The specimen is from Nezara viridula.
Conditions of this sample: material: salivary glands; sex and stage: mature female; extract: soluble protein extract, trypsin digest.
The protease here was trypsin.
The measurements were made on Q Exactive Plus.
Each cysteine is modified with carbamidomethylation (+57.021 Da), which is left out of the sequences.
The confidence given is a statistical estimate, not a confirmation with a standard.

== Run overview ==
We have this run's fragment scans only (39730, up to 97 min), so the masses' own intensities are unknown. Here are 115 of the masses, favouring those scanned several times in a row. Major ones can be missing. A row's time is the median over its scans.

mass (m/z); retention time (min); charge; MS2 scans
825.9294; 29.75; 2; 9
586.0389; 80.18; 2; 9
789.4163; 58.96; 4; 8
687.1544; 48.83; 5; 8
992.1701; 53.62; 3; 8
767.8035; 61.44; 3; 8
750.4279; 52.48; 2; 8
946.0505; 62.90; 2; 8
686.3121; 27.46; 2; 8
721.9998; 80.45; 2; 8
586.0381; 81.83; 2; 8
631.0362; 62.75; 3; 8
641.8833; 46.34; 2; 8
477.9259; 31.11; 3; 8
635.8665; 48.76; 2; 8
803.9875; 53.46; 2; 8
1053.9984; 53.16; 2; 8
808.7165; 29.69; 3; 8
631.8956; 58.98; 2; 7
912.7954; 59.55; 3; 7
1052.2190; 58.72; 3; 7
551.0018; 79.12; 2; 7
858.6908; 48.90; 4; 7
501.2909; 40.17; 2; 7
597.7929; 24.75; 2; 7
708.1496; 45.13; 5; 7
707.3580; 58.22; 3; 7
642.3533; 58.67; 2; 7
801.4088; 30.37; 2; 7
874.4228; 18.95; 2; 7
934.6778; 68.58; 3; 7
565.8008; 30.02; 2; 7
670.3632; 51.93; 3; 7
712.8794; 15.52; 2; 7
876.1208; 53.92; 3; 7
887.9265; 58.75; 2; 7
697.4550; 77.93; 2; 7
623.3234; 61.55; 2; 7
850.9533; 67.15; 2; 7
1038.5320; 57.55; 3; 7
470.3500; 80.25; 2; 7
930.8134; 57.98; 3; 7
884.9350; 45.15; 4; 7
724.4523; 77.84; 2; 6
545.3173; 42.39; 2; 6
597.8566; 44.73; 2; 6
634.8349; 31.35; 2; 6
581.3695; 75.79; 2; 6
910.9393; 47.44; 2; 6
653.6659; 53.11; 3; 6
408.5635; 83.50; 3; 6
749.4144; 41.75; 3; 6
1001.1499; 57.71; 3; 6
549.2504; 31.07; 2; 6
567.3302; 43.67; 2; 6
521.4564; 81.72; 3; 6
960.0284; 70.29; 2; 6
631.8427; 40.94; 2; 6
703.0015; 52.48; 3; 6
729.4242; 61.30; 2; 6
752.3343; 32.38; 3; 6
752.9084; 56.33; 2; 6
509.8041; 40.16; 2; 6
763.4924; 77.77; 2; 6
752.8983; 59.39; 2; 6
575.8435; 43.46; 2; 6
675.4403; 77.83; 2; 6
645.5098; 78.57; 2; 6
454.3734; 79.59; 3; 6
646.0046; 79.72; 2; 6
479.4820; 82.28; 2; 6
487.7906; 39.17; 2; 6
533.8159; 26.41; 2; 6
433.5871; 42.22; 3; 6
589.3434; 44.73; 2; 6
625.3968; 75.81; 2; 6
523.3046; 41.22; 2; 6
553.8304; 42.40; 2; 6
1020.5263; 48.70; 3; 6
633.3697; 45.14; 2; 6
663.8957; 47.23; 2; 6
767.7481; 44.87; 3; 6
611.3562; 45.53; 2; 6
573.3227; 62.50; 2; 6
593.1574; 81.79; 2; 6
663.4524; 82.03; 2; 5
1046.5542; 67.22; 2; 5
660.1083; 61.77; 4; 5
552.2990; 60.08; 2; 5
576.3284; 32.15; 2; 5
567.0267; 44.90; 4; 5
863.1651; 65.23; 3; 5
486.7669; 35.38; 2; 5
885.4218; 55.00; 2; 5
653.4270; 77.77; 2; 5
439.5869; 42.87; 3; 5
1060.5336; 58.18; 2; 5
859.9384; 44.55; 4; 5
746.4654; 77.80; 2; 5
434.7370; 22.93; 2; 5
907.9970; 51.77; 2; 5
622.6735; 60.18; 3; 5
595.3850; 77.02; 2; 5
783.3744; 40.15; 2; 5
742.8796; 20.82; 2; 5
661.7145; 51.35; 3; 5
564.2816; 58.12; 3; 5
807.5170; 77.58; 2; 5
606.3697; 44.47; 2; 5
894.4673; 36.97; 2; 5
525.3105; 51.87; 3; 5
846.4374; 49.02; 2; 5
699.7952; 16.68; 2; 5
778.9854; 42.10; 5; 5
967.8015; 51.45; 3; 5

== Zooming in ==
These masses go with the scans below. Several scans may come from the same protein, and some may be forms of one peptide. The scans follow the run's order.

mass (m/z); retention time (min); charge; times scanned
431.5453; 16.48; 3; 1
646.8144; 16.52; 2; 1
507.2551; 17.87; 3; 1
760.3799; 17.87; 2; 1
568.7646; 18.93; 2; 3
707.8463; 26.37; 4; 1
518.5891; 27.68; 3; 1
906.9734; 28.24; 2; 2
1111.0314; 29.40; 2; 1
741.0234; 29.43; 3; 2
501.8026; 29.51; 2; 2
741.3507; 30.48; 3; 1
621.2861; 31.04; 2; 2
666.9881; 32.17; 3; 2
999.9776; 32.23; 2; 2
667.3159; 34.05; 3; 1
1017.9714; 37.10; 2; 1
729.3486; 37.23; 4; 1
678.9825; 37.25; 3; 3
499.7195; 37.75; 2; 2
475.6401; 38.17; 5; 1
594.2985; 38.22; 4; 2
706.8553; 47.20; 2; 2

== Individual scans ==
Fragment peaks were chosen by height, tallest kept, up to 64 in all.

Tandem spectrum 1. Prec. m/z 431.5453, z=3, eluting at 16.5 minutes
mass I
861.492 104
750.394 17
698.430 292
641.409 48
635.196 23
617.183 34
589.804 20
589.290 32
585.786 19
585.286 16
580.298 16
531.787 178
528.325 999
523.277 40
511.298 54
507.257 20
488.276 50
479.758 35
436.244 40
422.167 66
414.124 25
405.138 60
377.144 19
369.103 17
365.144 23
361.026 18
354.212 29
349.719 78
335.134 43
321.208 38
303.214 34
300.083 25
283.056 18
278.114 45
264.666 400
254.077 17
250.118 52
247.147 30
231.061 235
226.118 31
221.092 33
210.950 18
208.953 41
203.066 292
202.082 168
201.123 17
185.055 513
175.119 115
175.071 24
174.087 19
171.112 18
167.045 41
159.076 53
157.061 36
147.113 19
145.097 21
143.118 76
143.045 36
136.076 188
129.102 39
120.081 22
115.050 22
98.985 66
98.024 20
Candidate peptides:
1. DDSNYGIPQKR, probability 99%
Protein: Small ribosomal subunit protein RACK1 (NEZAVI_LOCUS9670, A0A9P0HEB6)
Peaks accounted for:
* 175.119 = y1 +R
* 303.214 = y2 +K
* 528.325 = y4 +PQ
* 264.666 = y4^2+
* 641.409 = y5 +I
* 321.208 = y5^2+
* 698.430 = y6 +G
* 349.719 = y6^2+
* 861.492 = y7 +Y
* 488.276 = y8^2+ +N
* 531.787 = y9^2+ +S
* 231.061 = b2 +DD
* 511.298 = y4-17
* 479.758 = y8-17^2+
* 523.277 = y9-17^2+
* 580.298 = y10-18^2+
* 300.083 = b3-18
* 414.124 = b4-18
* 635.196 = b6-17
* 203.066 = a2
* 143.118 = GI-28 internal
* 171.112 = GI internal
* 174.087 = SN-28 internal
* 202.082 = SN internal
* 221.092 = YG internal
* 226.118 = PQ internal
* 250.118 = NY-28 internal
* 278.114 = NY internal
* 335.134 = NYG internal
* 354.212 = PQK internal
* 365.144 = SNY internal
* 422.167 = SNYG internal
* 136.076 = imm. Y

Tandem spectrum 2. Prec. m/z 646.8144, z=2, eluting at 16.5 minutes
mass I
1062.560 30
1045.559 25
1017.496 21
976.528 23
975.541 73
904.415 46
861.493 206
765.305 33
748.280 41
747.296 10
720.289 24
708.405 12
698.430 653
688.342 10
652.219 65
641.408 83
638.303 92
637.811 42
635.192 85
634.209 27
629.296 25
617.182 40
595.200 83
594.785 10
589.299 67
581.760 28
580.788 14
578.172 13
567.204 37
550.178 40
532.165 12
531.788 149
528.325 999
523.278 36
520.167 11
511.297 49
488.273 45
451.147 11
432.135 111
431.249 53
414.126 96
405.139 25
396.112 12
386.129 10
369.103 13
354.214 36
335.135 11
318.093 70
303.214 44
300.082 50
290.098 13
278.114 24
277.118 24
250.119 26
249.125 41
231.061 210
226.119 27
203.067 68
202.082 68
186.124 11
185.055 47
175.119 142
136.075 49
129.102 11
Same neutral mass as scan 1, in a different charge state and at about the same time. Recurring here: that scan's y1, y2, y4, y5, y6, y7, y8^2+ and y9^2+.
Candidate peptides:
1. DDSNYGIPQKR, probability 99%
Protein: Small ribosomal subunit protein RACK1 (NEZAVI_LOCUS9670, A0A9P0HEB6)
Peaks accounted for:
* 175.119 = y1 +R
* 303.214 = y2 +K
* 528.325 = y4 +PQ
* 641.408 = y5 +I
* 698.430 = y6 +G
* 861.493 = y7 +Y
* 431.249 = y7^2+
* 975.541 = y8 +N
* 488.273 = y8^2+
* 1062.560 = y9 +S
* 531.788 = y9^2+
* 589.299 = y10^2+ +D
* 231.061 = b2 +DD
* 318.093 = b3 +S
* 432.135 = b4 +N
* 595.200 = b5 +Y
* 652.219 = b6 +G
* 765.305 = b7 +I
* 511.297 = y4-17
* 523.278 = y9-17^2+
* 580.788 = y10-17^2+
* 300.082 = b3-18
* 414.126 = b4-18
* 578.172 = b5-17
* 634.209 = b6-18
* 635.192 = b6-17
* 747.296 = b7-18
* 748.280 = b7-17
* 203.067 = a2
* 290.098 = a3
* 567.204 = a5
* 637.811 = parent-18^2+
* 638.303 = parent-17^2+
* 202.082 = SN internal
* 226.119 = PQ internal
* 250.119 = NY-28 internal
* 278.114 = NY internal
* 335.135 = NYG internal
* 354.214 = PQK internal
* 136.075 = imm. Y

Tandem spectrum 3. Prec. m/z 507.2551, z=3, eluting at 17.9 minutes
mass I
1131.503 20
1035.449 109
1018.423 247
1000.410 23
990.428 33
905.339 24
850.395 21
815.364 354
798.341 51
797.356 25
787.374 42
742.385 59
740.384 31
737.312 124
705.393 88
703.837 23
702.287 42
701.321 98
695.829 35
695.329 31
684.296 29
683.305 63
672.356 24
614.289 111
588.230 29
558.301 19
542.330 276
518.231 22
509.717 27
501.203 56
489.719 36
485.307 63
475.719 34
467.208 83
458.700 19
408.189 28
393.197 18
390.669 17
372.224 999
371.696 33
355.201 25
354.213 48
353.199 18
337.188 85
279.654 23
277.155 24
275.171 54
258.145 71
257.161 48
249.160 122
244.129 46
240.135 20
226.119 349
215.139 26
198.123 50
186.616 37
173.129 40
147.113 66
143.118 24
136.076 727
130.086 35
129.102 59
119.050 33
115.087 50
Candidate peptides:
1. LNRDDSNYGIPQK, probability 99%
Protein: Small ribosomal subunit protein RACK1 (NEZAVI_LOCUS9670, A0A9P0HEB6)
Peaks accounted for:
* 147.113 = y1 +K
* 275.171 = y2 +Q
* 372.224 = y3 +P
* 186.616 = y3^2+
* 485.307 = y4 +I
* 542.330 = y5 +G
* 705.393 = y6 +Y
* 353.199 = y6^2+
* 703.837 = y12^2+
* 614.289 = b5
* 701.321 = b6 +S
* 815.364 = b7 +N
* 408.189 = b7^2+
* 489.719 = b8^2+ +Y
* 1035.449 = b9 +G
* 518.231 = b9^2+
* 129.102 = y1-18
* 130.086 = y1-17
* 257.161 = y2-18
* 258.145 = y2-17
* 354.213 = y3-18
* 355.201 = y3-17
* 695.329 = y12-17^2+
* 683.305 = b6-18
* 684.296 = b6-17
* 797.356 = b7-18
* 798.341 = b7-17
* 1018.423 = b9-17
* 509.717 = b9-17^2+
* 1131.503 = b10-17
* 787.374 = a7
* 198.123 = PQ-28 internal
* 226.119 = PQ internal
* 501.203 = NRDD internal
* 136.076 = imm. Y
* 695.829 = y12-17^2+ M+1

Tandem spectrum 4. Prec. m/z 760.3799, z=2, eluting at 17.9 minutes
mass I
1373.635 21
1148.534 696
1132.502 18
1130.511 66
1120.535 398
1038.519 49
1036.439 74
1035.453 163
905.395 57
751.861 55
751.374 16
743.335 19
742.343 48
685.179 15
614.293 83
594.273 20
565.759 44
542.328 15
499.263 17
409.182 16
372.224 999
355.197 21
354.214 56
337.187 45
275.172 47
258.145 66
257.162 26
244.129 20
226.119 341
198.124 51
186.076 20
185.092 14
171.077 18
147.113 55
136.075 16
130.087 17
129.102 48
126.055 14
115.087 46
The same neutral mass as scan 3, at another charge and at about the same time. Shared peaks include scan 3's b5, b9, y1, y2, y3 and y5.
Candidate peptides:
1. LNRDDSNYGIPQK, probability 99%
Protein: Small ribosomal subunit protein RACK1 (NEZAVI_LOCUS9670, A0A9P0HEB6)
Peaks accounted for:
* 147.113 = y1 +K
* 275.172 = y2 +Q
* 372.224 = y3 +P
* 542.328 = y5 +GI
* 499.263 = b4
* 614.293 = b5 +D
* 1035.453 = b9
* 1148.534 = b10 +I
* 1373.635 = b12 +PQ
* 129.102 = y1-18
* 130.087 = y1-17
* 257.162 = y2-18
* 258.145 = y2-17
* 354.214 = y3-18
* 355.197 = y3-17
* 1130.511 = b10-18
* 565.759 = b10-18^2+
* 1120.535 = a10
* 751.374 = parent-18^2+
* 751.861 = parent-17^2+
* 198.124 = PQ-28 internal
* 226.119 = PQ internal
* 136.075 = imm. Y

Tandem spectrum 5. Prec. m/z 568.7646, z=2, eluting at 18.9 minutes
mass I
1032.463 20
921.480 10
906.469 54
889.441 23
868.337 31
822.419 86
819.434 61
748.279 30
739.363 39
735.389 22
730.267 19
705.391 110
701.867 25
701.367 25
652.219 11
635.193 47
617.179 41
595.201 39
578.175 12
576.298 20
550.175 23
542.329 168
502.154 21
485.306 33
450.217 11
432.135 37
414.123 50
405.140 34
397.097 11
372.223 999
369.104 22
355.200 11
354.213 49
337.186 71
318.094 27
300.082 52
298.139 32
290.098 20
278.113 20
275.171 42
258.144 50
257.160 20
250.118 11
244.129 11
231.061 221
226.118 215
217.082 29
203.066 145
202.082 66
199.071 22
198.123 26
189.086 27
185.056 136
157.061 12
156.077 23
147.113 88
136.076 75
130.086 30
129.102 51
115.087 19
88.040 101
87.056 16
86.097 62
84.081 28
Relative to scan 1, the neutral mass is about 156.10 Da lighter. Shared peaks include that scan's b2. Moved by the same mass: that scan's y2 to 147.113 (y1 here), y4 to 372.223 (y3 here), y5 to 485.306 (y4 here), y6 to 542.329 (y5 here), y7 to 705.391 (y6 here).
Candidate peptides:
1. DDSNYGIPQK, probability 99%
Protein: Small ribosomal subunit protein RACK1 (NEZAVI_LOCUS9670, A0A9P0HEB6)
Peaks accounted for:
* 147.113 = y1 +K
* 275.171 = y2 +Q
* 372.223 = y3 +P
* 485.306 = y4 +I
* 542.329 = y5 +G
* 705.391 = y6 +Y
* 819.434 = y7 +N
* 906.469 = y8 +S
* 231.061 = b2 +DD
* 318.094 = b3 +S
* 432.135 = b4 +N
* 595.201 = b5 +Y
* 652.219 = b6 +G
* 129.102 = y1-18
* 130.086 = y1-17
* 257.160 = y2-18
* 258.144 = y2-17
* 354.213 = y3-18
* 355.200 = y3-17
* 889.441 = y8-17
* 300.082 = b3-18
* 414.123 = b4-18
* 578.175 = b5-17
* 635.193 = b6-17
* 748.279 = b7-17
* 88.040 = a1
* 203.066 = a2
* 290.098 = a3
* 198.123 = PQ-28 internal
* 202.082 = SN internal
* 226.118 = PQ internal
* 250.118 = NY-28 internal
* 278.113 = NY internal
* 84.081 = imm. K-17
* 86.097 = imm. L/I
* 87.056 = imm. N
* 136.076 = imm. Y

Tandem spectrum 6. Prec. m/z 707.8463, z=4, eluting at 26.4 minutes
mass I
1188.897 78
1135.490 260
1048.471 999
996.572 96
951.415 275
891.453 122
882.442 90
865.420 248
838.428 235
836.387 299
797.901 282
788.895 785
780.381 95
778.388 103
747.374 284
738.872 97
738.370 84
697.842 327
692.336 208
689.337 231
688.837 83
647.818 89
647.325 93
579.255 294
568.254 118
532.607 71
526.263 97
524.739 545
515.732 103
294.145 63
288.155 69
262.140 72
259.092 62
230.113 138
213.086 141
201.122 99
Candidate peptides:
1. INHN[+0.9840]KHTGYLNTVTVSPDGSLCASGGK, probability 30%
2. IN[+0.9840]HNKHTGYLNTVTVSPDGSLCASGGK, probability 30%
3. INHNKHTGYLN[+0.9840]TVTVSPDGSLCASGGK, probability 25%
Same sequence; the site is what is uncertain.
Protein: Small ribosomal subunit protein RACK1 (NEZAVI_LOCUS9670, A0A9P0HEB6)
Peaks accounted for (first sequence):
* 579.255 = y6
* 692.336 = y7 +L
* 836.387 = y9 +GS
* 951.415 = y10 +D
* 1048.471 = y11 +P
* 524.739 = y11^2+
* 1135.490 = y12 +S
* 568.254 = y12^2+
* 647.325 = b11^2+
* 697.842 = b12^2+ +T
* 747.374 = b13^2+ +V
* 797.901 = b14^2+ +T
* 515.732 = y11-18^2+
* 688.837 = b12-18^2+
* 689.337 = b12-17^2+
* 738.370 = b13-18^2+
* 738.872 = b13-17^2+
* 788.895 = b14-18^2+
* 838.428 = b15-18^2+
* 882.442 = b16-17^2+
* 201.122 = TV internal
* 213.086 = PD internal
* 288.155 = TVS internal

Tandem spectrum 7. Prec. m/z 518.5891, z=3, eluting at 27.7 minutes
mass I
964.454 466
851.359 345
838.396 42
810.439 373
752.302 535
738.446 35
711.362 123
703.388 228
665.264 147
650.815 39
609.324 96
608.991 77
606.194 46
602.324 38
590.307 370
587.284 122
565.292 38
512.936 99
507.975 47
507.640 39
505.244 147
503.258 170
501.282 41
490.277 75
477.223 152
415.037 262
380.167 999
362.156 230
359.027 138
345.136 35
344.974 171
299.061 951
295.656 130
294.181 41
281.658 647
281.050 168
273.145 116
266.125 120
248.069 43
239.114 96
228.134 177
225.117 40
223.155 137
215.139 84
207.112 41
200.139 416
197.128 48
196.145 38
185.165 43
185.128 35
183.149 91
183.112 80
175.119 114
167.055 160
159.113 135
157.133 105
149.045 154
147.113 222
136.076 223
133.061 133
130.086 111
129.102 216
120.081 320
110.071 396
Candidate peptides:
1. HQNPIIVSCGWDK, probability 99%
Protein: Small ribosomal subunit protein RACK1 (NEZAVI_LOCUS9670, A0A9P0HEB6)
Peaks accounted for:
* 147.113 = y1 +K
* 505.244 = y4 +GWD
* 665.264 = y5 +C
* 752.302 = y6 +S
* 964.454 = y8 +IV
* 266.125 = b2 +HQ
* 380.167 = b3 +N
* 477.223 = b4 +P
* 239.114 = b4^2+
* 590.307 = b5 +I
* 295.656 = b5^2+
* 703.388 = b6 +I
* 129.102 = y1-18
* 130.086 = y1-17
* 362.156 = b3-18
* 248.069 = SC internal
* 110.071 = imm. H

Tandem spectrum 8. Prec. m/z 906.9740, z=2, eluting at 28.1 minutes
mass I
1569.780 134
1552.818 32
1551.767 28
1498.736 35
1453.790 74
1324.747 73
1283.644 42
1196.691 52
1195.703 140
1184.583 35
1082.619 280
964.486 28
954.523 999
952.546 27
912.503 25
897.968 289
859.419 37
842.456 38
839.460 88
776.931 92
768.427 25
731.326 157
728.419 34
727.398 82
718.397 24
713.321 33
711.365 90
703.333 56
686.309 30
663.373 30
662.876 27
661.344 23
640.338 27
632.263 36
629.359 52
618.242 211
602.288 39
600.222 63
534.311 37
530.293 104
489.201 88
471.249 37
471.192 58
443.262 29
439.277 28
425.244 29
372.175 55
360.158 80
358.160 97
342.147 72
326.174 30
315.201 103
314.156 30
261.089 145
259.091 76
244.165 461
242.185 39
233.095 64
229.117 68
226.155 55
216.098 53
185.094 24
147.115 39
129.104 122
Candidate peptides:
1. EMVEELKPEVVSQAPK, probability 99%
Protein: Small ribosomal subunit protein RACK1 (NEZAVI_LOCUS9670, A0A9P0HEB6)
Peaks accounted for:
* 147.115 = y1 +K
* 244.165 = y2 +P
* 315.201 = y3 +A
* 443.262 = y4 +Q
* 530.293 = y5 +S
* 629.359 = y6 +V
* 954.523 = y9 +PEV
* 1082.619 = y10 +K
* 1195.703 = y11 +L
* 1324.747 = y12 +E
* 662.876 = y12^2+
* 1453.790 = y13 +E
* 727.398 = y13^2+
* 776.931 = y14^2+ +V
* 842.456 = y15^2+ +M
* 261.089 = b2 +EM
* 360.158 = b3 +V
* 489.201 = b4 +E
* 618.242 = b5 +E
* 731.326 = b6 +L
* 859.419 = b7 +K
* 1184.583 = b10 +PEV
* 1283.644 = b11 +V
* 1498.736 = b13 +SQ
* 1569.780 = b14 +A
* 226.155 = y2-18
* 839.460 = y8-18
* 718.397 = y13-18^2+
* 342.147 = b3-18
* 471.192 = b4-18
* 713.321 = b6-18
* 1551.767 = b14-18
* 233.095 = a2
* 703.333 = a6
* 897.968 = parent-18^2+
* 216.098 = SQ internal
* 229.117 = VE internal
* 242.185 = LK internal
* 259.091 = EE internal
* 358.160 = VEE internal
* 372.175 = EEL internal
* 663.373 = y12^2+ M+1

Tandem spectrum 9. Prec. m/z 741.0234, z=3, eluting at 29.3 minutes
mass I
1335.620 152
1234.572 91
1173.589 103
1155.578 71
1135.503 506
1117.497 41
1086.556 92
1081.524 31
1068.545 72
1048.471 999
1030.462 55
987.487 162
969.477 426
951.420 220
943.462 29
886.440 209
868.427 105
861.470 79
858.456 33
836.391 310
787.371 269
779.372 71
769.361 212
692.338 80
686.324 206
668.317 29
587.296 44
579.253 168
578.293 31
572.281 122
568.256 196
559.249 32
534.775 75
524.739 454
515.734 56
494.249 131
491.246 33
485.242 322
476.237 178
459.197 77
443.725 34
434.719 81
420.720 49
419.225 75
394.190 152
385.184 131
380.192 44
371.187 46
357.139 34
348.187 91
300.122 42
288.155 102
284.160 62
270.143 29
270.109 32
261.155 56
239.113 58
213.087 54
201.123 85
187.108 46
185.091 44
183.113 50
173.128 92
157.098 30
Candidate peptides:
1. HTGYLNTVTVSPDGSLCASGGK, probability 99%
Protein: Small ribosomal subunit protein RACK1 (NEZAVI_LOCUS9670, A0A9P0HEB6)
Peaks accounted for:
* 261.155 = y3 +GGK
* 348.187 = y4 +S
* 419.225 = y5 +A
* 579.253 = y6 +C
* 692.338 = y7 +L
* 779.372 = y8 +S
* 836.391 = y9 +G
* 951.420 = y10 +D
* 1048.471 = y11 +P
* 524.739 = y11^2+
* 1135.503 = y12 +S
* 568.256 = y12^2+
* 1234.572 = y13 +V
* 1335.620 = y14 +T
* 668.317 = y14^2+
* 239.113 = b2 +HT
* 459.197 = b4 +GY
* 572.281 = b5 +L
* 686.324 = b6 +N
* 787.371 = b7 +T
* 394.190 = b7^2+
* 886.440 = b8 +V
* 443.725 = b8^2+
* 987.487 = b9 +T
* 494.249 = b9^2+
* 1086.556 = b10 +V
* 1173.589 = b11 +S
* 587.296 = b11^2+
* 187.108 = y2-17
* 1030.462 = y11-18
* 515.734 = y11-18^2+
* 1117.497 = y12-18
* 559.249 = y12-18^2+
* 769.361 = b7-18
* 385.184 = b7-18^2+
* 868.427 = b8-18
* 434.719 = b8-18^2+
* 969.477 = b9-18
* 485.242 = b9-18^2+
* 1068.545 = b10-18
* 534.775 = b10-18^2+
* 1155.578 = b11-18
* 578.293 = b11-18^2+
* 157.098 = SP-28 internal
* 173.128 = TV-28 internal
* 183.113 = TV-18 internal
* 185.091 = SP internal
* 201.123 = TV internal
* 213.087 = PD internal
* 270.109 = PDG internal
* 270.143 = TVS-18 internal
* 284.160 = VSP internal
* 288.155 = TVS internal
* 357.139 = SPDG internal

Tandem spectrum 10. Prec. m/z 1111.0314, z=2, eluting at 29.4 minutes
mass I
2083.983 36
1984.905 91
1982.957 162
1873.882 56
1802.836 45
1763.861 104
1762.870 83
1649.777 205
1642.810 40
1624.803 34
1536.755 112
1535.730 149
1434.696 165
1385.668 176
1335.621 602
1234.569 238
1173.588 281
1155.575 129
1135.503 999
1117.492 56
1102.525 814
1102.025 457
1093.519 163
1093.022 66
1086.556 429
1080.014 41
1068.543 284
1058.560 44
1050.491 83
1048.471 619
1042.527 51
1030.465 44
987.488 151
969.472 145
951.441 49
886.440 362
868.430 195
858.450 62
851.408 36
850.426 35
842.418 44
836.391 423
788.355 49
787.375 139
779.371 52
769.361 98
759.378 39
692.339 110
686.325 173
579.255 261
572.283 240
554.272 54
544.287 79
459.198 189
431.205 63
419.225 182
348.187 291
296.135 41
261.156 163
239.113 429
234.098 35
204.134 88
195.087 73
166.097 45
Same neutral mass as scan 9, in a different charge state and at about the same time. The peaks in common include that scan's y6, y7, y8, y9, y11, y12, y13 and y14.
Candidate peptides:
1. HTGYLNTVTVSPDGSLCASGGK, probability 99%
Protein: Small ribosomal subunit protein RACK1 (NEZAVI_LOCUS9670, A0A9P0HEB6)
Peaks accounted for:
* 204.134 = y2 +GK
* 261.156 = y3 +G
* 348.187 = y4 +S
* 419.225 = y5 +A
* 579.255 = y6 +C
* 692.339 = y7 +L
* 779.371 = y8 +S
* 836.391 = y9 +G
* 1048.471 = y11 +PD
* 1135.503 = y12 +S
* 1234.569 = y13 +V
* 1335.621 = y14 +T
* 1434.696 = y15 +V
* 1535.730 = y16 +T
* 1649.777 = y17 +N
* 1762.870 = y18 +L
* 1982.957 = y20 +GY
* 2083.983 = y21 +T
* 239.113 = b2 +HT
* 296.135 = b3 +G
* 459.198 = b4 +Y
* 572.283 = b5 +L
* 686.325 = b6 +N
* 787.375 = b7 +T
* 886.440 = b8 +V
* 987.488 = b9 +T
* 1086.556 = b10 +V
* 1173.588 = b11 +S
* 1385.668 = b13 +PD
* 1642.810 = b16 +GSL
* 1802.836 = b17 +C
* 1873.882 = b18 +A
* 1030.465 = y11-18
* 1117.492 = y12-18
* 554.272 = b5-18
* 769.361 = b7-18
* 868.430 = b8-18
* 969.472 = b9-18
* 1068.543 = b10-18
* 1155.575 = b11-18
* 1624.803 = b16-18
* 431.205 = a4
* 544.287 = a5
* 759.378 = a7
* 858.450 = a8
* 1058.560 = a10
* 1102.025 = parent-18^2+
* 1102.525 = parent-17^2+
* 1763.861 = y18 M+1

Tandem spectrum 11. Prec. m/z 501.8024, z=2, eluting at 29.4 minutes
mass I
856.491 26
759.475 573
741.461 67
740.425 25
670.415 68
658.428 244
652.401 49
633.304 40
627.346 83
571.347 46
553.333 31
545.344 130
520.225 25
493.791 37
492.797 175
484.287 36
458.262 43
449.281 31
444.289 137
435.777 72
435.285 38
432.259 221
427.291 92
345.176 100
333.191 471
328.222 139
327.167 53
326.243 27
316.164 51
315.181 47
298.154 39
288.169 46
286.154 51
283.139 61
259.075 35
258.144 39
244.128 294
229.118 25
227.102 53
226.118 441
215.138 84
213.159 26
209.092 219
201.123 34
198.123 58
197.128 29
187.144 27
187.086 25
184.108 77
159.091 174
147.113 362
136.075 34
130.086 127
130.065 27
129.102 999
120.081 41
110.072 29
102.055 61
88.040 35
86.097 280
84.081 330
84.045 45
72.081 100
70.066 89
Candidate peptides:
1. DKTLIVWK, probability 99%
Protein: Small ribosomal subunit protein RACK1 (NEZAVI_LOCUS9670, A0A9P0HEB6)
Peaks accounted for:
* 147.113 = y1 +K
* 333.191 = y2 +W
* 432.259 = y3 +V
* 545.344 = y4 +I
* 658.428 = y5 +L
* 759.475 = y6 +T
* 444.289 = y7^2+ +K
* 244.128 = b2 +DK
* 345.176 = b3 +T
* 458.262 = b4 +L
* 571.347 = b5 +I
* 670.415 = b6 +V
* 856.491 = b7 +W
* 129.102 = y1-18
* 130.086 = y1-17
* 315.181 = y2-18
* 316.164 = y2-17
* 741.461 = y6-18
* 435.285 = y7-18^2+
* 435.777 = y7-17^2+
* 226.118 = b2-18
* 227.102 = b2-17
* 327.167 = b3-18
* 553.333 = b5-18
* 652.401 = b6-18
* 88.040 = a1
* 492.797 = parent-18^2+
* 187.144 = TL-28 internal
* 197.128 = TL-18 internal
* 213.159 = IV internal
* 215.138 = TL internal
* 286.154 = VW internal
* 326.243 = LIV internal
* 328.222 = TLI internal
* 427.291 = TLIV internal
* 72.081 = imm. V
* 84.081 = imm. K-17
* 86.097 = imm. L/I
* 159.091 = imm. W

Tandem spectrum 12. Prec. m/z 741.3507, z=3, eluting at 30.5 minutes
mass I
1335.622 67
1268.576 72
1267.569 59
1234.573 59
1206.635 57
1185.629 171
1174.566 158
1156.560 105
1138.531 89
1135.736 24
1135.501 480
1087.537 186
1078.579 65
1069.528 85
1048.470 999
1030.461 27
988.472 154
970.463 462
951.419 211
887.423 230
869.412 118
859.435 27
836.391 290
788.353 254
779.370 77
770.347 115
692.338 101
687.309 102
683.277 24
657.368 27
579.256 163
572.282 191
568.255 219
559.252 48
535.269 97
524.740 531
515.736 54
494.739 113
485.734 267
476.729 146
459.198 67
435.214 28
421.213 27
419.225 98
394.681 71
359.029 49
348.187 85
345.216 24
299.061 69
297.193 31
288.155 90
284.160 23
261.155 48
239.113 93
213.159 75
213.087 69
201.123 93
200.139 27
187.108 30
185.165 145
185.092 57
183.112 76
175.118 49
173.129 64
Relative to scan 9, this peptide measures about 0.98 Da heavier. Recurring here: that scan's y9, y10, y11, y11^2+, y12, y12^2+, y13 and y14. Moved by the same mass, divided by the ion's charge: scan 9's b6 to 687.309, b7 to 788.353, b7^2+ to 394.681, b8 to 887.423, b9 to 988.472.
Candidate peptides:
1. HTGYLN[+0.9840]TVTVSPDGSLCASGGK, probability 99%
Protein: Small ribosomal subunit protein RACK1 (NEZAVI_LOCUS9670, A0A9P0HEB6)
Peaks accounted for:
* 261.155 = y3 +GGK
* 348.187 = y4 +S
* 419.225 = y5 +A
* 579.256 = y6 +C
* 692.338 = y7 +L
* 779.370 = y8 +S
* 836.391 = y9 +G
* 951.419 = y10 +D
* 1048.470 = y11 +P
* 524.740 = y11^2+
* 1135.501 = y12 +S
* 568.255 = y12^2+
* 1234.573 = y13 +V
* 1335.622 = y14 +T
* 239.113 = b2 +HT
* 459.198 = b4 +GY
* 572.282 = b5 +L
* 687.309 = b6 +N[+0.9840]
* 788.353 = b7 +T
* 394.681 = b7^2+
* 887.423 = b8 +V
* 988.472 = b9 +T
* 494.739 = b9^2+
* 1087.537 = b10 +V
* 1174.566 = b11 +S
* 187.108 = y2-17
* 1030.461 = y11-18
* 515.736 = y11-18^2+
* 559.252 = y12-18^2+
* 770.347 = b7-18
* 869.412 = b8-18
* 435.214 = b8-18^2+
* 970.463 = b9-18
* 485.734 = b9-18^2+
* 1069.528 = b10-18
* 535.269 = b10-18^2+
* 1156.560 = b11-18
* 859.435 = a8
* 173.129 = TV-28 internal
* 183.112 = TV-18 internal
* 185.092 = SP internal
* 201.123 = TV internal
* 213.087 = PD internal
* 284.160 = VSP internal
* 288.155 = TVS internal

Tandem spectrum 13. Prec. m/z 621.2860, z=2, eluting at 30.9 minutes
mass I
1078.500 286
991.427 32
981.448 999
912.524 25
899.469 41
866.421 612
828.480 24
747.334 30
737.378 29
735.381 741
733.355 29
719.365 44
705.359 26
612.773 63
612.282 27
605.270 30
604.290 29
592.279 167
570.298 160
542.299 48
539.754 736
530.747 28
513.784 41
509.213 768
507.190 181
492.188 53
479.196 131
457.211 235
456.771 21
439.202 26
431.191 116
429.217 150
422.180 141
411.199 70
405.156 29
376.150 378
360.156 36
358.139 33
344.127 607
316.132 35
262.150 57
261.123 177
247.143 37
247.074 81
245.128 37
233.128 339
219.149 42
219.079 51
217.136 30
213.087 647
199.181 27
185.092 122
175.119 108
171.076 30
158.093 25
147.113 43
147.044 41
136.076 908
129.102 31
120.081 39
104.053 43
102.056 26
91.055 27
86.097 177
Candidate peptides:
1. YPDMILSCSR, probability 99%
Protein: Small ribosomal subunit protein RACK1 (NEZAVI_LOCUS9670, A0A9P0HEB6)
Peaks accounted for:
* 175.119 = y1 +R
* 262.150 = y2 +S
* 422.180 = y3 +C
* 509.213 = y4 +S
* 735.381 = y6 +IL
* 866.421 = y7 +M
* 981.448 = y8 +D
* 1078.500 = y9 +P
* 539.754 = y9^2+
* 261.123 = b2 +YP
* 376.150 = b3 +D
* 507.190 = b4 +M
* 733.355 = b6 +IL
* 158.093 = y1-17
* 405.156 = y3-17
* 492.188 = y4-17
* 604.290 = y5-18
* 605.270 = y5-17
* 530.747 = y9-18^2+
* 358.139 = b3-18
* 233.128 = a2
* 479.196 = a4
* 705.359 = a6
* 612.282 = parent-18^2+
* 612.773 = parent-17^2+
* 185.092 = PD-28 internal
* 213.087 = PD internal
* 219.079 = DM-28 internal
* 247.074 = DM internal
* 344.127 = PDM internal
* 360.156 = DMI internal
* 457.211 = PDMI internal
* 570.298 = PDMIL internal
* 86.097 = imm. L/I
* 104.053 = imm. M
* 136.076 = imm. Y

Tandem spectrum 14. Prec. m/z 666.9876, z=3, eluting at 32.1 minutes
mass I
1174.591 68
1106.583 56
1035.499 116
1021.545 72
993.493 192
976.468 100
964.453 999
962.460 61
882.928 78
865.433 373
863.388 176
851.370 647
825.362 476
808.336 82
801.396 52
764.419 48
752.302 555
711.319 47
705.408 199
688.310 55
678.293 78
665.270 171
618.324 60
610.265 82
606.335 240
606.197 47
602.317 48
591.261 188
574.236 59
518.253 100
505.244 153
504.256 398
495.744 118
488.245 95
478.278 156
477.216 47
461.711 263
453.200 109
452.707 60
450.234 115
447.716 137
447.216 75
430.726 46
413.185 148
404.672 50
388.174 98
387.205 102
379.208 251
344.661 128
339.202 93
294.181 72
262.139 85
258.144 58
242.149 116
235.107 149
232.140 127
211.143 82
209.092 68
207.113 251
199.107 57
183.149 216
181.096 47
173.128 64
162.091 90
Relative to scan 7, the neutral mass is about 445.20 Da heavier. Shared peaks include that scan's y4, y5, y6 and y8. Shifted by that mass, divided by the ion's charge: scan 7's b2 to 711.319 (b6 here), b3 to 825.362 (b7 here), b4^2+ to 461.711 (b8^2+ here), b5 to 1035.499 (b9 here), b5^2+ to 518.253 (b9^2+ here).
Candidate peptides:
1. FSPNHQNPIIVSCGWDK, probability 99%
Protein: Small ribosomal subunit protein RACK1 (NEZAVI_LOCUS9670, A0A9P0HEB6)
Peaks accounted for:
* 262.139 = y2 +DK
* 505.244 = y4 +GW
* 665.270 = y5 +C
* 752.302 = y6 +S
* 851.370 = y7 +V
* 964.453 = y8 +I
* 1174.591 = y10 +PI
* 882.928 = y15^2+
* 235.107 = b2 +FS
* 711.319 = b6
* 825.362 = b7 +N
* 413.185 = b7^2+
* 461.711 = b8^2+ +P
* 1035.499 = b9 +I
* 518.253 = b9^2+
* 808.336 = b7-17
* 404.672 = b7-17^2+
* 452.707 = b8-18^2+
* 453.200 = b8-17^2+
* 207.113 = a2
* 183.149 = PI-28 internal
* 211.143 = PI internal
* 477.216 = PNHQ internal
* 591.261 = PNHQN internal
* 688.310 = PNHQNP internal

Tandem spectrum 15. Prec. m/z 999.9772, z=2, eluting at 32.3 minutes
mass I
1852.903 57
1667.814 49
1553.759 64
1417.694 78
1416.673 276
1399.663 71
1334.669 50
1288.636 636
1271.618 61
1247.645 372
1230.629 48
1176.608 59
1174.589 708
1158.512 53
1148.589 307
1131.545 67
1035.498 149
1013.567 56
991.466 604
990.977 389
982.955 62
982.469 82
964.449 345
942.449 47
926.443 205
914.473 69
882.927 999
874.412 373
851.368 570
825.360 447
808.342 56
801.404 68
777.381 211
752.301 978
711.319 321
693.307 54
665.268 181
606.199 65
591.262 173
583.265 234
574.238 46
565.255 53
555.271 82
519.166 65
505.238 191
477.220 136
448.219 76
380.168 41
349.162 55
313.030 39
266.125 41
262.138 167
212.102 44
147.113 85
The same neutral mass as scan 14, in a different charge state and at about the same time. Shared peaks include that scan's y2, y4, y5, y6, y7, y8, y10 and y15^2+.
Candidate peptides:
1. FSPNHQNPIIVSCGWDK, probability 99%
Protein: Small ribosomal subunit protein RACK1 (NEZAVI_LOCUS9670, A0A9P0HEB6)
Peaks accounted for:
* 147.113 = y1 +K
* 262.138 = y2 +D
* 448.219 = y3 +W
* 505.238 = y4 +G
* 665.268 = y5 +C
* 752.301 = y6 +S
* 851.368 = y7 +V
* 964.449 = y8 +I
* 1174.589 = y10 +PI
* 1288.636 = y11 +N
* 1416.673 = y12 +Q
* 1553.759 = y13 +H
* 777.381 = y13^2+
* 1667.814 = y14 +N
* 882.927 = y15^2+ +P
* 926.443 = y16^2+ +S
* 583.265 = b5
* 711.319 = b6 +Q
* 825.360 = b7 +N
* 1035.498 = b9 +PI
* 1148.589 = b10 +I
* 1247.645 = b11 +V
* 1334.669 = b12 +S
* 1271.618 = y11-17
* 1399.663 = y12-17
* 874.412 = y15-17^2+
* 565.255 = b5-18
* 693.307 = b6-18
* 808.342 = b7-17
* 1131.545 = b10-17
* 1230.629 = b11-17
* 990.977 = parent-18^2+
* 991.466 = parent-17^2+
* 212.102 = PN internal
* 266.125 = HQ internal
* 349.162 = PNH internal
* 380.168 = NHQ internal
* 477.220 = PNHQ internal
* 519.166 = CGWD internal
* 591.262 = PNHQN internal

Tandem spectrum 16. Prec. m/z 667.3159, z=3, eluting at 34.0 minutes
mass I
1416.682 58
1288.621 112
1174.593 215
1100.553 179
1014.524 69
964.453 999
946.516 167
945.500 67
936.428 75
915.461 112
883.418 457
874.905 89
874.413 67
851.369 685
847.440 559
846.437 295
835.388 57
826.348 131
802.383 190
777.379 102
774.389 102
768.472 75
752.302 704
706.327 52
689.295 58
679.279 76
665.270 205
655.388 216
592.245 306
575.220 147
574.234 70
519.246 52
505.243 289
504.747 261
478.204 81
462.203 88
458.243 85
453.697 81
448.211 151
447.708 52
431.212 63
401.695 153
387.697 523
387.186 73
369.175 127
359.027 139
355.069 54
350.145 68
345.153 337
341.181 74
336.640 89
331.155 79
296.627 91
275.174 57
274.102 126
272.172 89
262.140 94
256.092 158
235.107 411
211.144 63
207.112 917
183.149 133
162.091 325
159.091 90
Compared with scan 14, the neutral mass is about 0.98 Da heavier. The peaks in common include scan 14's b2, y2, y4, y5, y6, y7, y8 and y10. Shifted by that mass, divided by the ion's charge: that scan's b7 to 826.348, b8^2+ to 462.203, y15^2+ to 883.418.
Candidate peptides:
1. FSPN[+0.9840]HQNPIIVSCGWDK, probability 95%
Protein: Small ribosomal subunit protein RACK1 (NEZAVI_LOCUS9670, A0A9P0HEB6)
Peaks accounted for:
* 262.140 = y2 +DK
* 505.243 = y4 +GW
* 665.270 = y5 +C
* 752.302 = y6 +S
* 851.369 = y7 +V
* 964.453 = y8 +I
* 1174.593 = y10 +PI
* 1416.682 = y12 +QN
* 777.379 = y13^2+ +H
* 883.418 = y15^2+ +PN[+0.9840]
* 235.107 = b2 +FS
* 826.348 = b7
* 462.203 = b8^2+ +P
* 874.413 = y15-18^2+
* 874.905 = y15-17^2+
* 207.112 = a2
* 183.149 = PI-28 internal
* 211.144 = PI internal
* 350.145 = PN[+0.9840]H internal
* 478.204 = PN[+0.9840]HQ internal
* 592.245 = PN[+0.9840]HQN internal
* 689.295 = PN[+0.9840]HQNP internal
* 159.091 = imm. W

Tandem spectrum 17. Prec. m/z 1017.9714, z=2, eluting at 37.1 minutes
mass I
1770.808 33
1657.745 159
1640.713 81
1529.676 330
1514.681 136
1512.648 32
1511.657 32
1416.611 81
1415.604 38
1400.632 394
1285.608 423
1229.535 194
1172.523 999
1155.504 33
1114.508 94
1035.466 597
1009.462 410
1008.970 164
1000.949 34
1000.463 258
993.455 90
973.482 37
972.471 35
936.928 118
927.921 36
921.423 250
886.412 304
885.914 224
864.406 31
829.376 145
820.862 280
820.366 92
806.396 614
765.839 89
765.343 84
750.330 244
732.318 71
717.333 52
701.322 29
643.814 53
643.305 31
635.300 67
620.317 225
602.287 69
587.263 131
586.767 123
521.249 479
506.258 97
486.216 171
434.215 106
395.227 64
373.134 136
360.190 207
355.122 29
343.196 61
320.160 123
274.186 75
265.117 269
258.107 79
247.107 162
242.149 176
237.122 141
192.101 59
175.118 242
Candidate peptides:
1. YTIQEDIHNDWVSCVR, probability 99%
Protein: Small ribosomal subunit protein RACK1 (NEZAVI_LOCUS9670, A0A9P0HEB6)
Peaks accounted for:
* 175.118 = y1 +R
* 274.186 = y2 +V
* 434.215 = y3 +C
* 521.249 = y4 +S
* 620.317 = y5 +V
* 806.396 = y6 +W
* 921.423 = y7 +D
* 1035.466 = y8 +N
* 1172.523 = y9 +H
* 586.767 = y9^2+
* 1285.608 = y10 +I
* 643.305 = y10^2+
* 1400.632 = y11 +D
* 1529.676 = y12 +E
* 765.343 = y12^2+
* 1657.745 = y13 +Q
* 829.376 = y13^2+
* 1770.808 = y14 +I
* 885.914 = y14^2+
* 265.117 = b2 +YT
* 506.258 = b4 +IQ
* 635.300 = b5 +E
* 750.330 = b6 +D
* 1000.463 = b8 +IH
* 1114.508 = b9 +N
* 1229.535 = b10 +D
* 1415.604 = b11 +W
* 1514.681 = b12 +V
* 1155.504 = y9-17
* 1511.657 = y12-18
* 1512.648 = y12-17
* 1640.713 = y13-17
* 820.366 = y13-18^2+
* 820.862 = y13-17^2+
* 927.921 = y15-17^2+
* 247.107 = b2-18
* 360.190 = b3-18
* 732.318 = b6-18
* 237.122 = a2
* 972.471 = a8
* 1008.970 = parent-18^2+
* 1009.462 = parent-17^2+
* 242.149 = IQ internal
* 258.107 = QE internal
* 343.196 = TIQ internal
* 355.122 = QED-18 internal
* 373.134 = QED internal
* 486.216 = IQED internal
* 765.839 = y12^2+ M+1
* 886.412 = y14^2+ M+1
* 973.482 = a8 M+1

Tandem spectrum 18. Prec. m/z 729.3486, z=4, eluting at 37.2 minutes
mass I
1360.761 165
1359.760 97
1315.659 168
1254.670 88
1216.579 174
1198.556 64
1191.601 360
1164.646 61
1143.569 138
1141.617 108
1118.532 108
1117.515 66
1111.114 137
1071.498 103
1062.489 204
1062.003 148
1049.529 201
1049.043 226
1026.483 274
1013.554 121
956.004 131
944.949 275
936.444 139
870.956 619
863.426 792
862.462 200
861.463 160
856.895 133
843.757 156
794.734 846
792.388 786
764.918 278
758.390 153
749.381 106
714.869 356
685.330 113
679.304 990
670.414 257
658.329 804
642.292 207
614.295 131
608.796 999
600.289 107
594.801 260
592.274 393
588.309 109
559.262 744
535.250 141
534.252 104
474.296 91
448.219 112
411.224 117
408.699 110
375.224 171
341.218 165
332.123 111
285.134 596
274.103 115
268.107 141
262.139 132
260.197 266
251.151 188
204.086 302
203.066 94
Candidate peptides:
1. LHGHSHFVSDVVLSSDGNYALSGSWDK, probability 99%
Protein: Small ribosomal subunit protein RACK1 (NEZAVI_LOCUS9670, A0A9P0HEB6)
Peaks accounted for:
* 262.139 = y2 +DK
* 448.219 = y3 +W
* 535.250 = y4 +S
* 592.274 = y5 +G
* 679.304 = y6 +S
* 792.388 = y7 +L
* 863.426 = y8 +A
* 1026.483 = y9 +Y
* 251.151 = b2 +LH
* 408.699 = b7^2+
* 1117.515 = b10 +VSD
* 559.262 = b10^2+
* 1216.579 = b11 +V
* 608.796 = b11^2+
* 1315.659 = b12 +V
* 658.329 = b12^2+
* 714.869 = b13^2+ +L
* 758.390 = b14^2+ +S
* 944.949 = b18^2+
* 1062.003 = b20^2+ +YA
* 1118.532 = b21^2+ +L
* 749.381 = b14-18^2+
* 936.444 = b18-17^2+
* 203.066 = SD internal
* 285.134 = HF internal

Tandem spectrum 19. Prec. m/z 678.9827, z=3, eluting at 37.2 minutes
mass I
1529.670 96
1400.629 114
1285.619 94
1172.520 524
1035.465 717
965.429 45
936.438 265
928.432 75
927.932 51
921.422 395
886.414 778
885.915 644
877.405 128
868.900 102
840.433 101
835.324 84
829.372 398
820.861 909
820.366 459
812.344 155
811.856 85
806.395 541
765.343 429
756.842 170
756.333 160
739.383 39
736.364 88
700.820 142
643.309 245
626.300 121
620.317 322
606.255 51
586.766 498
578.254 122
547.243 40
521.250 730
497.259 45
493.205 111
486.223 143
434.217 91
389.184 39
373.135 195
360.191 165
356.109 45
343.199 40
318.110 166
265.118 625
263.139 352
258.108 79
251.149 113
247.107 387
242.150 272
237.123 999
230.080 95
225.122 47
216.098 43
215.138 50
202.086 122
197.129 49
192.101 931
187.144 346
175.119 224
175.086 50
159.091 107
Same neutral mass as scan 17, in a different charge state and at about the same time. The peaks in common include that scan's y9^2+, y10, y10^2+, y11, y12, y12^2+, y13^2+ and y14^2+.
Candidate peptides:
1. YTIQEDIHNDWVSCVR, probability 99%
Protein: Small ribosomal subunit protein RACK1 (NEZAVI_LOCUS9670, A0A9P0HEB6)
Peaks accounted for:
* 175.119 = y1 +R
* 434.217 = y3 +CV
* 521.250 = y4 +S
* 620.317 = y5 +V
* 806.395 = y6 +W
* 921.422 = y7 +D
* 1035.465 = y8 +N
* 1172.520 = y9 +H
* 586.766 = y9^2+
* 1285.619 = y10 +I
* 643.309 = y10^2+
* 1400.629 = y11 +D
* 700.820 = y11^2+
* 1529.670 = y12 +E
* 765.343 = y12^2+
* 829.372 = y13^2+ +Q
* 885.915 = y14^2+ +I
* 936.438 = y15^2+ +T
* 265.118 = b2 +YT
* 578.254 = y9-17^2+
* 756.333 = y12-18^2+
* 820.366 = y13-18^2+
* 820.861 = y13-17^2+
* 877.405 = y14-17^2+
* 927.932 = y15-17^2+
* 247.107 = b2-18
* 360.191 = b3-18
* 237.123 = a2
* 187.144 = TI-28 internal
* 197.129 = TI-18 internal
* 215.138 = TI internal
* 242.150 = IQ internal
* 251.149 = IH internal
* 258.108 = QE internal
* 343.199 = TIQ internal
* 373.135 = QED internal
* 159.091 = imm. W
* 886.414 = y14^2+ M+1
* 928.432 = y15-17^2+ M+1

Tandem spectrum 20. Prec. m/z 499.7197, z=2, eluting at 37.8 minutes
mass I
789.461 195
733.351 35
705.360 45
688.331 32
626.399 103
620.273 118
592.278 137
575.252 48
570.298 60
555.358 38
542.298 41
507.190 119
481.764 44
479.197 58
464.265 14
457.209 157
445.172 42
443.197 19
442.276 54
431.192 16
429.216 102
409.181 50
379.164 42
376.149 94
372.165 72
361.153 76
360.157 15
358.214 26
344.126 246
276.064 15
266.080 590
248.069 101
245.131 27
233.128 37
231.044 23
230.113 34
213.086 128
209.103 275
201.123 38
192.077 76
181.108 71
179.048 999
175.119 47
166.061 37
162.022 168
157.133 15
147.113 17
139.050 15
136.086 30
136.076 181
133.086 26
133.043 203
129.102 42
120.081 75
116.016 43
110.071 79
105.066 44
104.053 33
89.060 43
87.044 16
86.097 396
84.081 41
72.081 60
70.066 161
Compared with scan 13, this peptide measures about 243.13 Da lighter. Shared peaks include scan 13's b3, b4 and b6. Moved by the same mass: that scan's y3 to 179.048 (y1 here), y4 to 266.080 (y2 here).
Candidate peptides:
1. YPDMILSC, probability 98%
Protein: Small ribosomal subunit protein RACK1 (NEZAVI_LOCUS9670, A0A9P0HEB6)
Peaks accounted for:
* 179.048 = y1 +C
* 266.080 = y2 +S
* 379.164 = y3 +L
* 376.149 = b3 +YPD
* 507.190 = b4 +M
* 620.273 = b5 +I
* 733.351 = b6 +L
* 248.069 = y2-18
* 361.153 = y3-18
* 233.128 = a2
* 479.197 = a4
* 592.278 = a5
* 705.360 = a6
* 201.123 = LS internal
* 213.086 = PD internal
* 245.131 = MI internal
* 344.126 = PDM internal
* 358.214 = MIL internal
* 360.157 = DMI internal
* 457.209 = PDMI internal
* 570.298 = PDMIL internal
* 70.066 = imm. P
* 86.097 = imm. L/I
* 104.053 = imm. M
* 133.043 = imm. C(cam)
* 136.076 = imm. Y

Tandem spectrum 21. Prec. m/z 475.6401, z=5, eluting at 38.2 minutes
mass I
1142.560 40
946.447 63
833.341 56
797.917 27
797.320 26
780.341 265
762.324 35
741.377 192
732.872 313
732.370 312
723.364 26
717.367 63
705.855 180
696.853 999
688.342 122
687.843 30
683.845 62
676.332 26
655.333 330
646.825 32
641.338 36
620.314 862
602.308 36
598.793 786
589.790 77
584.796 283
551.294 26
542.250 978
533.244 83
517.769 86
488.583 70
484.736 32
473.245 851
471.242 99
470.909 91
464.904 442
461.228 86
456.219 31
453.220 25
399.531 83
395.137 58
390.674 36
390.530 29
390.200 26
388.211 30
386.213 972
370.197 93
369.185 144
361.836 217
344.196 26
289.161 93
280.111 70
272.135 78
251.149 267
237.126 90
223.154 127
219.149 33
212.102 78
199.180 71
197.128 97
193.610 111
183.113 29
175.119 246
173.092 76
Candidate peptides:
1. HLHTLDHNDIITALCFSPNR, probability 99%
Protein: Small ribosomal subunit protein RACK1 (NEZAVI_LOCUS9670, A0A9P0HEB6)
Peaks accounted for:
* 175.119 = y1 +R
* 289.161 = y2 +N
* 386.213 = y3 +P
* 193.610 = y3^2+
* 473.245 = y4 +S
* 237.126 = y4^2+
* 620.314 = y5 +F
* 780.341 = y6 +C
* 390.674 = y6^2+
* 251.149 = b2 +HL
* 388.211 = b3 +H
* 717.367 = b6 +TLD
* 484.736 = b8^2+ +HN
* 542.250 = b9^2+ +D
* 361.836 = b9^3+
* 598.793 = b10^2+ +I
* 399.531 = b10^3+
* 655.333 = b11^2+ +I
* 705.855 = b12^2+ +T
* 470.909 = b12^3+
* 741.377 = b13^2+ +A
* 797.917 = b14^2+ +L
* 272.135 = y2-17
* 369.185 = y3-17
* 456.219 = y4-17
* 602.308 = y5-18
* 946.447 = y8-18
* 370.197 = b3-18
* 471.242 = b4-18
* 533.244 = b9-18^2+
* 589.790 = b10-18^2+
* 646.825 = b11-17^2+
* 696.853 = b12-18^2+
* 732.370 = b13-18^2+
* 223.154 = a2
* 173.092 = TA internal
* 212.102 = PN internal
* 395.137 = CFS internal
* 732.872 = b13-18^2+ M+1

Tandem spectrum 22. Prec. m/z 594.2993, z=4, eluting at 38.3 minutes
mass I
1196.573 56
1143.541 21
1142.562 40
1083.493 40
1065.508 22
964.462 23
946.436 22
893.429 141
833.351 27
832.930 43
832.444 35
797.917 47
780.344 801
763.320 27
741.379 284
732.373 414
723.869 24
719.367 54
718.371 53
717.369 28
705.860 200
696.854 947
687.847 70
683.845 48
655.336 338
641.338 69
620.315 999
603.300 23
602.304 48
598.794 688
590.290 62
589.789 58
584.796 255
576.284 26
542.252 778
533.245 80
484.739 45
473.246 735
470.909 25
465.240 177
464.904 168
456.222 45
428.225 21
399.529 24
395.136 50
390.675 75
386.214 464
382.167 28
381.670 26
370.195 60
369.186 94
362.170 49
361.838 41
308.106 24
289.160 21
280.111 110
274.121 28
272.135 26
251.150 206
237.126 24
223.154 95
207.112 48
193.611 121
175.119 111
Same neutral mass as scan 21, at another charge and at about the same time. Shared peaks include that scan's y2, y3, y3^2+, y4, y4^2+, y5, y6 and y6^2+.
Candidate peptides:
1. HLHTLDHNDIITALCFSPNR, probability 99%
Protein: Small ribosomal subunit protein RACK1 (NEZAVI_LOCUS9670, A0A9P0HEB6)
Peaks accounted for:
* 175.119 = y1 +R
* 289.160 = y2 +N
* 386.214 = y3 +P
* 193.611 = y3^2+
* 473.246 = y4 +S
* 237.126 = y4^2+
* 620.315 = y5 +F
* 780.344 = y6 +C
* 390.675 = y6^2+
* 893.429 = y7 +L
* 964.462 = y8 +A
* 1065.508 = y9 +T
* 251.150 = b2 +HL
* 717.369 = b6
* 484.739 = b8^2+ +HN
* 1083.493 = b9 +D
* 542.252 = b9^2+
* 361.838 = b9^3+
* 1196.573 = b10 +I
* 598.794 = b10^2+
* 399.529 = b10^3+
* 655.336 = b11^2+ +I
* 705.860 = b12^2+ +T
* 470.909 = b12^3+
* 741.379 = b13^2+ +A
* 797.917 = b14^2+ +L
* 272.135 = y2-17
* 369.186 = y3-17
* 456.222 = y4-17
* 602.304 = y5-18
* 763.320 = y6-17
* 381.670 = y6-18^2+
* 382.167 = y6-17^2+
* 370.195 = b3-18
* 533.245 = b9-18^2+
* 696.854 = b12-18^2+
* 732.373 = b13-18^2+
* 223.154 = a2
* 274.121 = LC internal
* 280.111 = CF-28 internal
* 308.106 = CF internal
* 395.136 = CFS internal
* 362.170 = b9^3+ M+1

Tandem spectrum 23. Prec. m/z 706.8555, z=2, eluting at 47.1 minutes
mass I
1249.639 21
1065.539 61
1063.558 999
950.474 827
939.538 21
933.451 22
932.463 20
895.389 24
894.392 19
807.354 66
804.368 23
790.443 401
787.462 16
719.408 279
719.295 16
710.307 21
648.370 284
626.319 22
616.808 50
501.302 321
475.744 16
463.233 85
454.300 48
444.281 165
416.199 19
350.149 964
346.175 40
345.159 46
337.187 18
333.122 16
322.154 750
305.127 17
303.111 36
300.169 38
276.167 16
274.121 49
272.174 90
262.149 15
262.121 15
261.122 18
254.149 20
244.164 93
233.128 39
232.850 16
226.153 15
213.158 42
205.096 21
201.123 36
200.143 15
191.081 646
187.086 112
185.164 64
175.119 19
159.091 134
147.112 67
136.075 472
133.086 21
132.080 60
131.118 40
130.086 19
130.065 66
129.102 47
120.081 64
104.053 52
Candidate peptides:
1. YWLCAAFGPSIK, probability 99%
Protein: Small ribosomal subunit protein RACK1 (NEZAVI_LOCUS9670, A0A9P0HEB6)
Peaks accounted for:
* 147.112 = y1 +K
* 444.281 = y4 +PSI
* 501.302 = y5 +G
* 648.370 = y6 +F
* 719.408 = y7 +A
* 790.443 = y8 +A
* 950.474 = y9 +C
* 475.744 = y9^2+
* 1063.558 = y10 +L
* 1249.639 = y11 +W
* 350.149 = b2 +YW
* 463.233 = b3 +L
* 129.102 = y1-18
* 130.086 = y1-17
* 932.463 = y9-18
* 933.451 = y9-17
* 616.808 = y11-17^2+
* 894.392 = b7-18
* 322.154 = a2
* 201.123 = SI internal
* 205.096 = FG internal
* 272.174 = WL-28 internal
* 274.121 = LC internal
* 300.169 = WL internal
* 303.111 = CAA internal
* 345.159 = LCA internal
* 416.199 = LCAA internal
* 120.081 = imm. F
* 136.075 = imm. Y
* 159.091 = imm. W

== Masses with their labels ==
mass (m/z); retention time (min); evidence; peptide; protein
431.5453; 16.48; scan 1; DDSNYGIPQKR; Small ribosomal subunit protein RACK1 (A0A9P0HEB6)
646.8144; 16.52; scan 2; DDSNYGIPQKR; Small ribosomal subunit protein RACK1 (A0A9P0HEB6)
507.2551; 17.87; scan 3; LNRDDSNYGIPQK; Small ribosomal subunit protein RACK1 (A0A9P0HEB6)
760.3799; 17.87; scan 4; LNRDDSNYGIPQK; Small ribosomal subunit protein RACK1 (A0A9P0HEB6)
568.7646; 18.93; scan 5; DDSNYGIPQK; Small ribosomal subunit protein RACK1 (A0A9P0HEB6)
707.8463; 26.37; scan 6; INHN[+0.9840]KHTGYLNTVTVSPDGSLCASGGK (site uncertain); Small ribosomal subunit protein RACK1 (A0A9P0HEB6)
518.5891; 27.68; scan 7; HQNPIIVSCGWDK; Small ribosomal subunit protein RACK1 (A0A9P0HEB6)
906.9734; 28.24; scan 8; EMVEELKPEVVSQAPK; Small ribosomal subunit protein RACK1 (A0A9P0HEB6)
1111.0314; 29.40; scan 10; HTGYLNTVTVSPDGSLCASGGK; Small ribosomal subunit protein RACK1 (A0A9P0HEB6)
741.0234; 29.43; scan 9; HTGYLNTVTVSPDGSLCASGGK; Small ribosomal subunit protein RACK1 (A0A9P0HEB6)
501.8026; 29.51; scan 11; DKTLIVWK; Small ribosomal subunit protein RACK1 (A0A9P0HEB6)
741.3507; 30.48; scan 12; HTGYLN[+0.9840]TVTVSPDGSLCASGGK; Small ribosomal subunit protein RACK1 (A0A9P0HEB6)
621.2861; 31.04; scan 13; YPDMILSCSR; Small ribosomal subunit protein RACK1 (A0A9P0HEB6)
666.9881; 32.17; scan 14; FSPNHQNPIIVSCGWDK; Small ribosomal subunit protein RACK1 (A0A9P0HEB6)
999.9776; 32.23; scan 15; FSPNHQNPIIVSCGWDK; Small ribosomal subunit protein RACK1 (A0A9P0HEB6)
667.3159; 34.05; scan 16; FSPN[+0.9840]HQNPIIVSCGWDK; Small ribosomal subunit protein RACK1 (A0A9P0HEB6)
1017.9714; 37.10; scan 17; YTIQEDIHNDWVSCVR; Small ribosomal subunit protein RACK1 (A0A9P0HEB6)
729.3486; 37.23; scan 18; LHGHSHFVSDVVLSSDGNYALSGSWDK; Small ribosomal subunit protein RACK1 (A0A9P0HEB6)
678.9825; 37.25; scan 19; YTIQEDIHNDWVSCVR; Small ribosomal subunit protein RACK1 (A0A9P0HEB6)
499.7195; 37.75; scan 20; YPDMILSC; Small ribosomal subunit protein RACK1 (A0A9P0HEB6)
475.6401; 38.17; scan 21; HLHTLDHNDIITALCFSPNR; Small ribosomal subunit protein RACK1 (A0A9P0HEB6)
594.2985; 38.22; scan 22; HLHTLDHNDIITALCFSPNR; Small ribosomal subunit protein RACK1 (A0A9P0HEB6)
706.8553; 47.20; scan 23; YWLCAAFGPSIK; Small ribosomal subunit protein RACK1 (A0A9P0HEB6)

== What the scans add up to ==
- Scans 1, 2, 3, 4, 5, 6, 7, 8, 9, 10, 11, 12, 13, 14, 15, 16, 17, 18, 19, 20, 21, 22 and 23: 15 peptides of Small ribosomal subunit protein RACK1 (NEZAVI_LOCUS9670, A0A9P0HEB6). These scans cover residues 27-85, 140-172, 186-212, 226-257 and 265-280 of its 317 residues.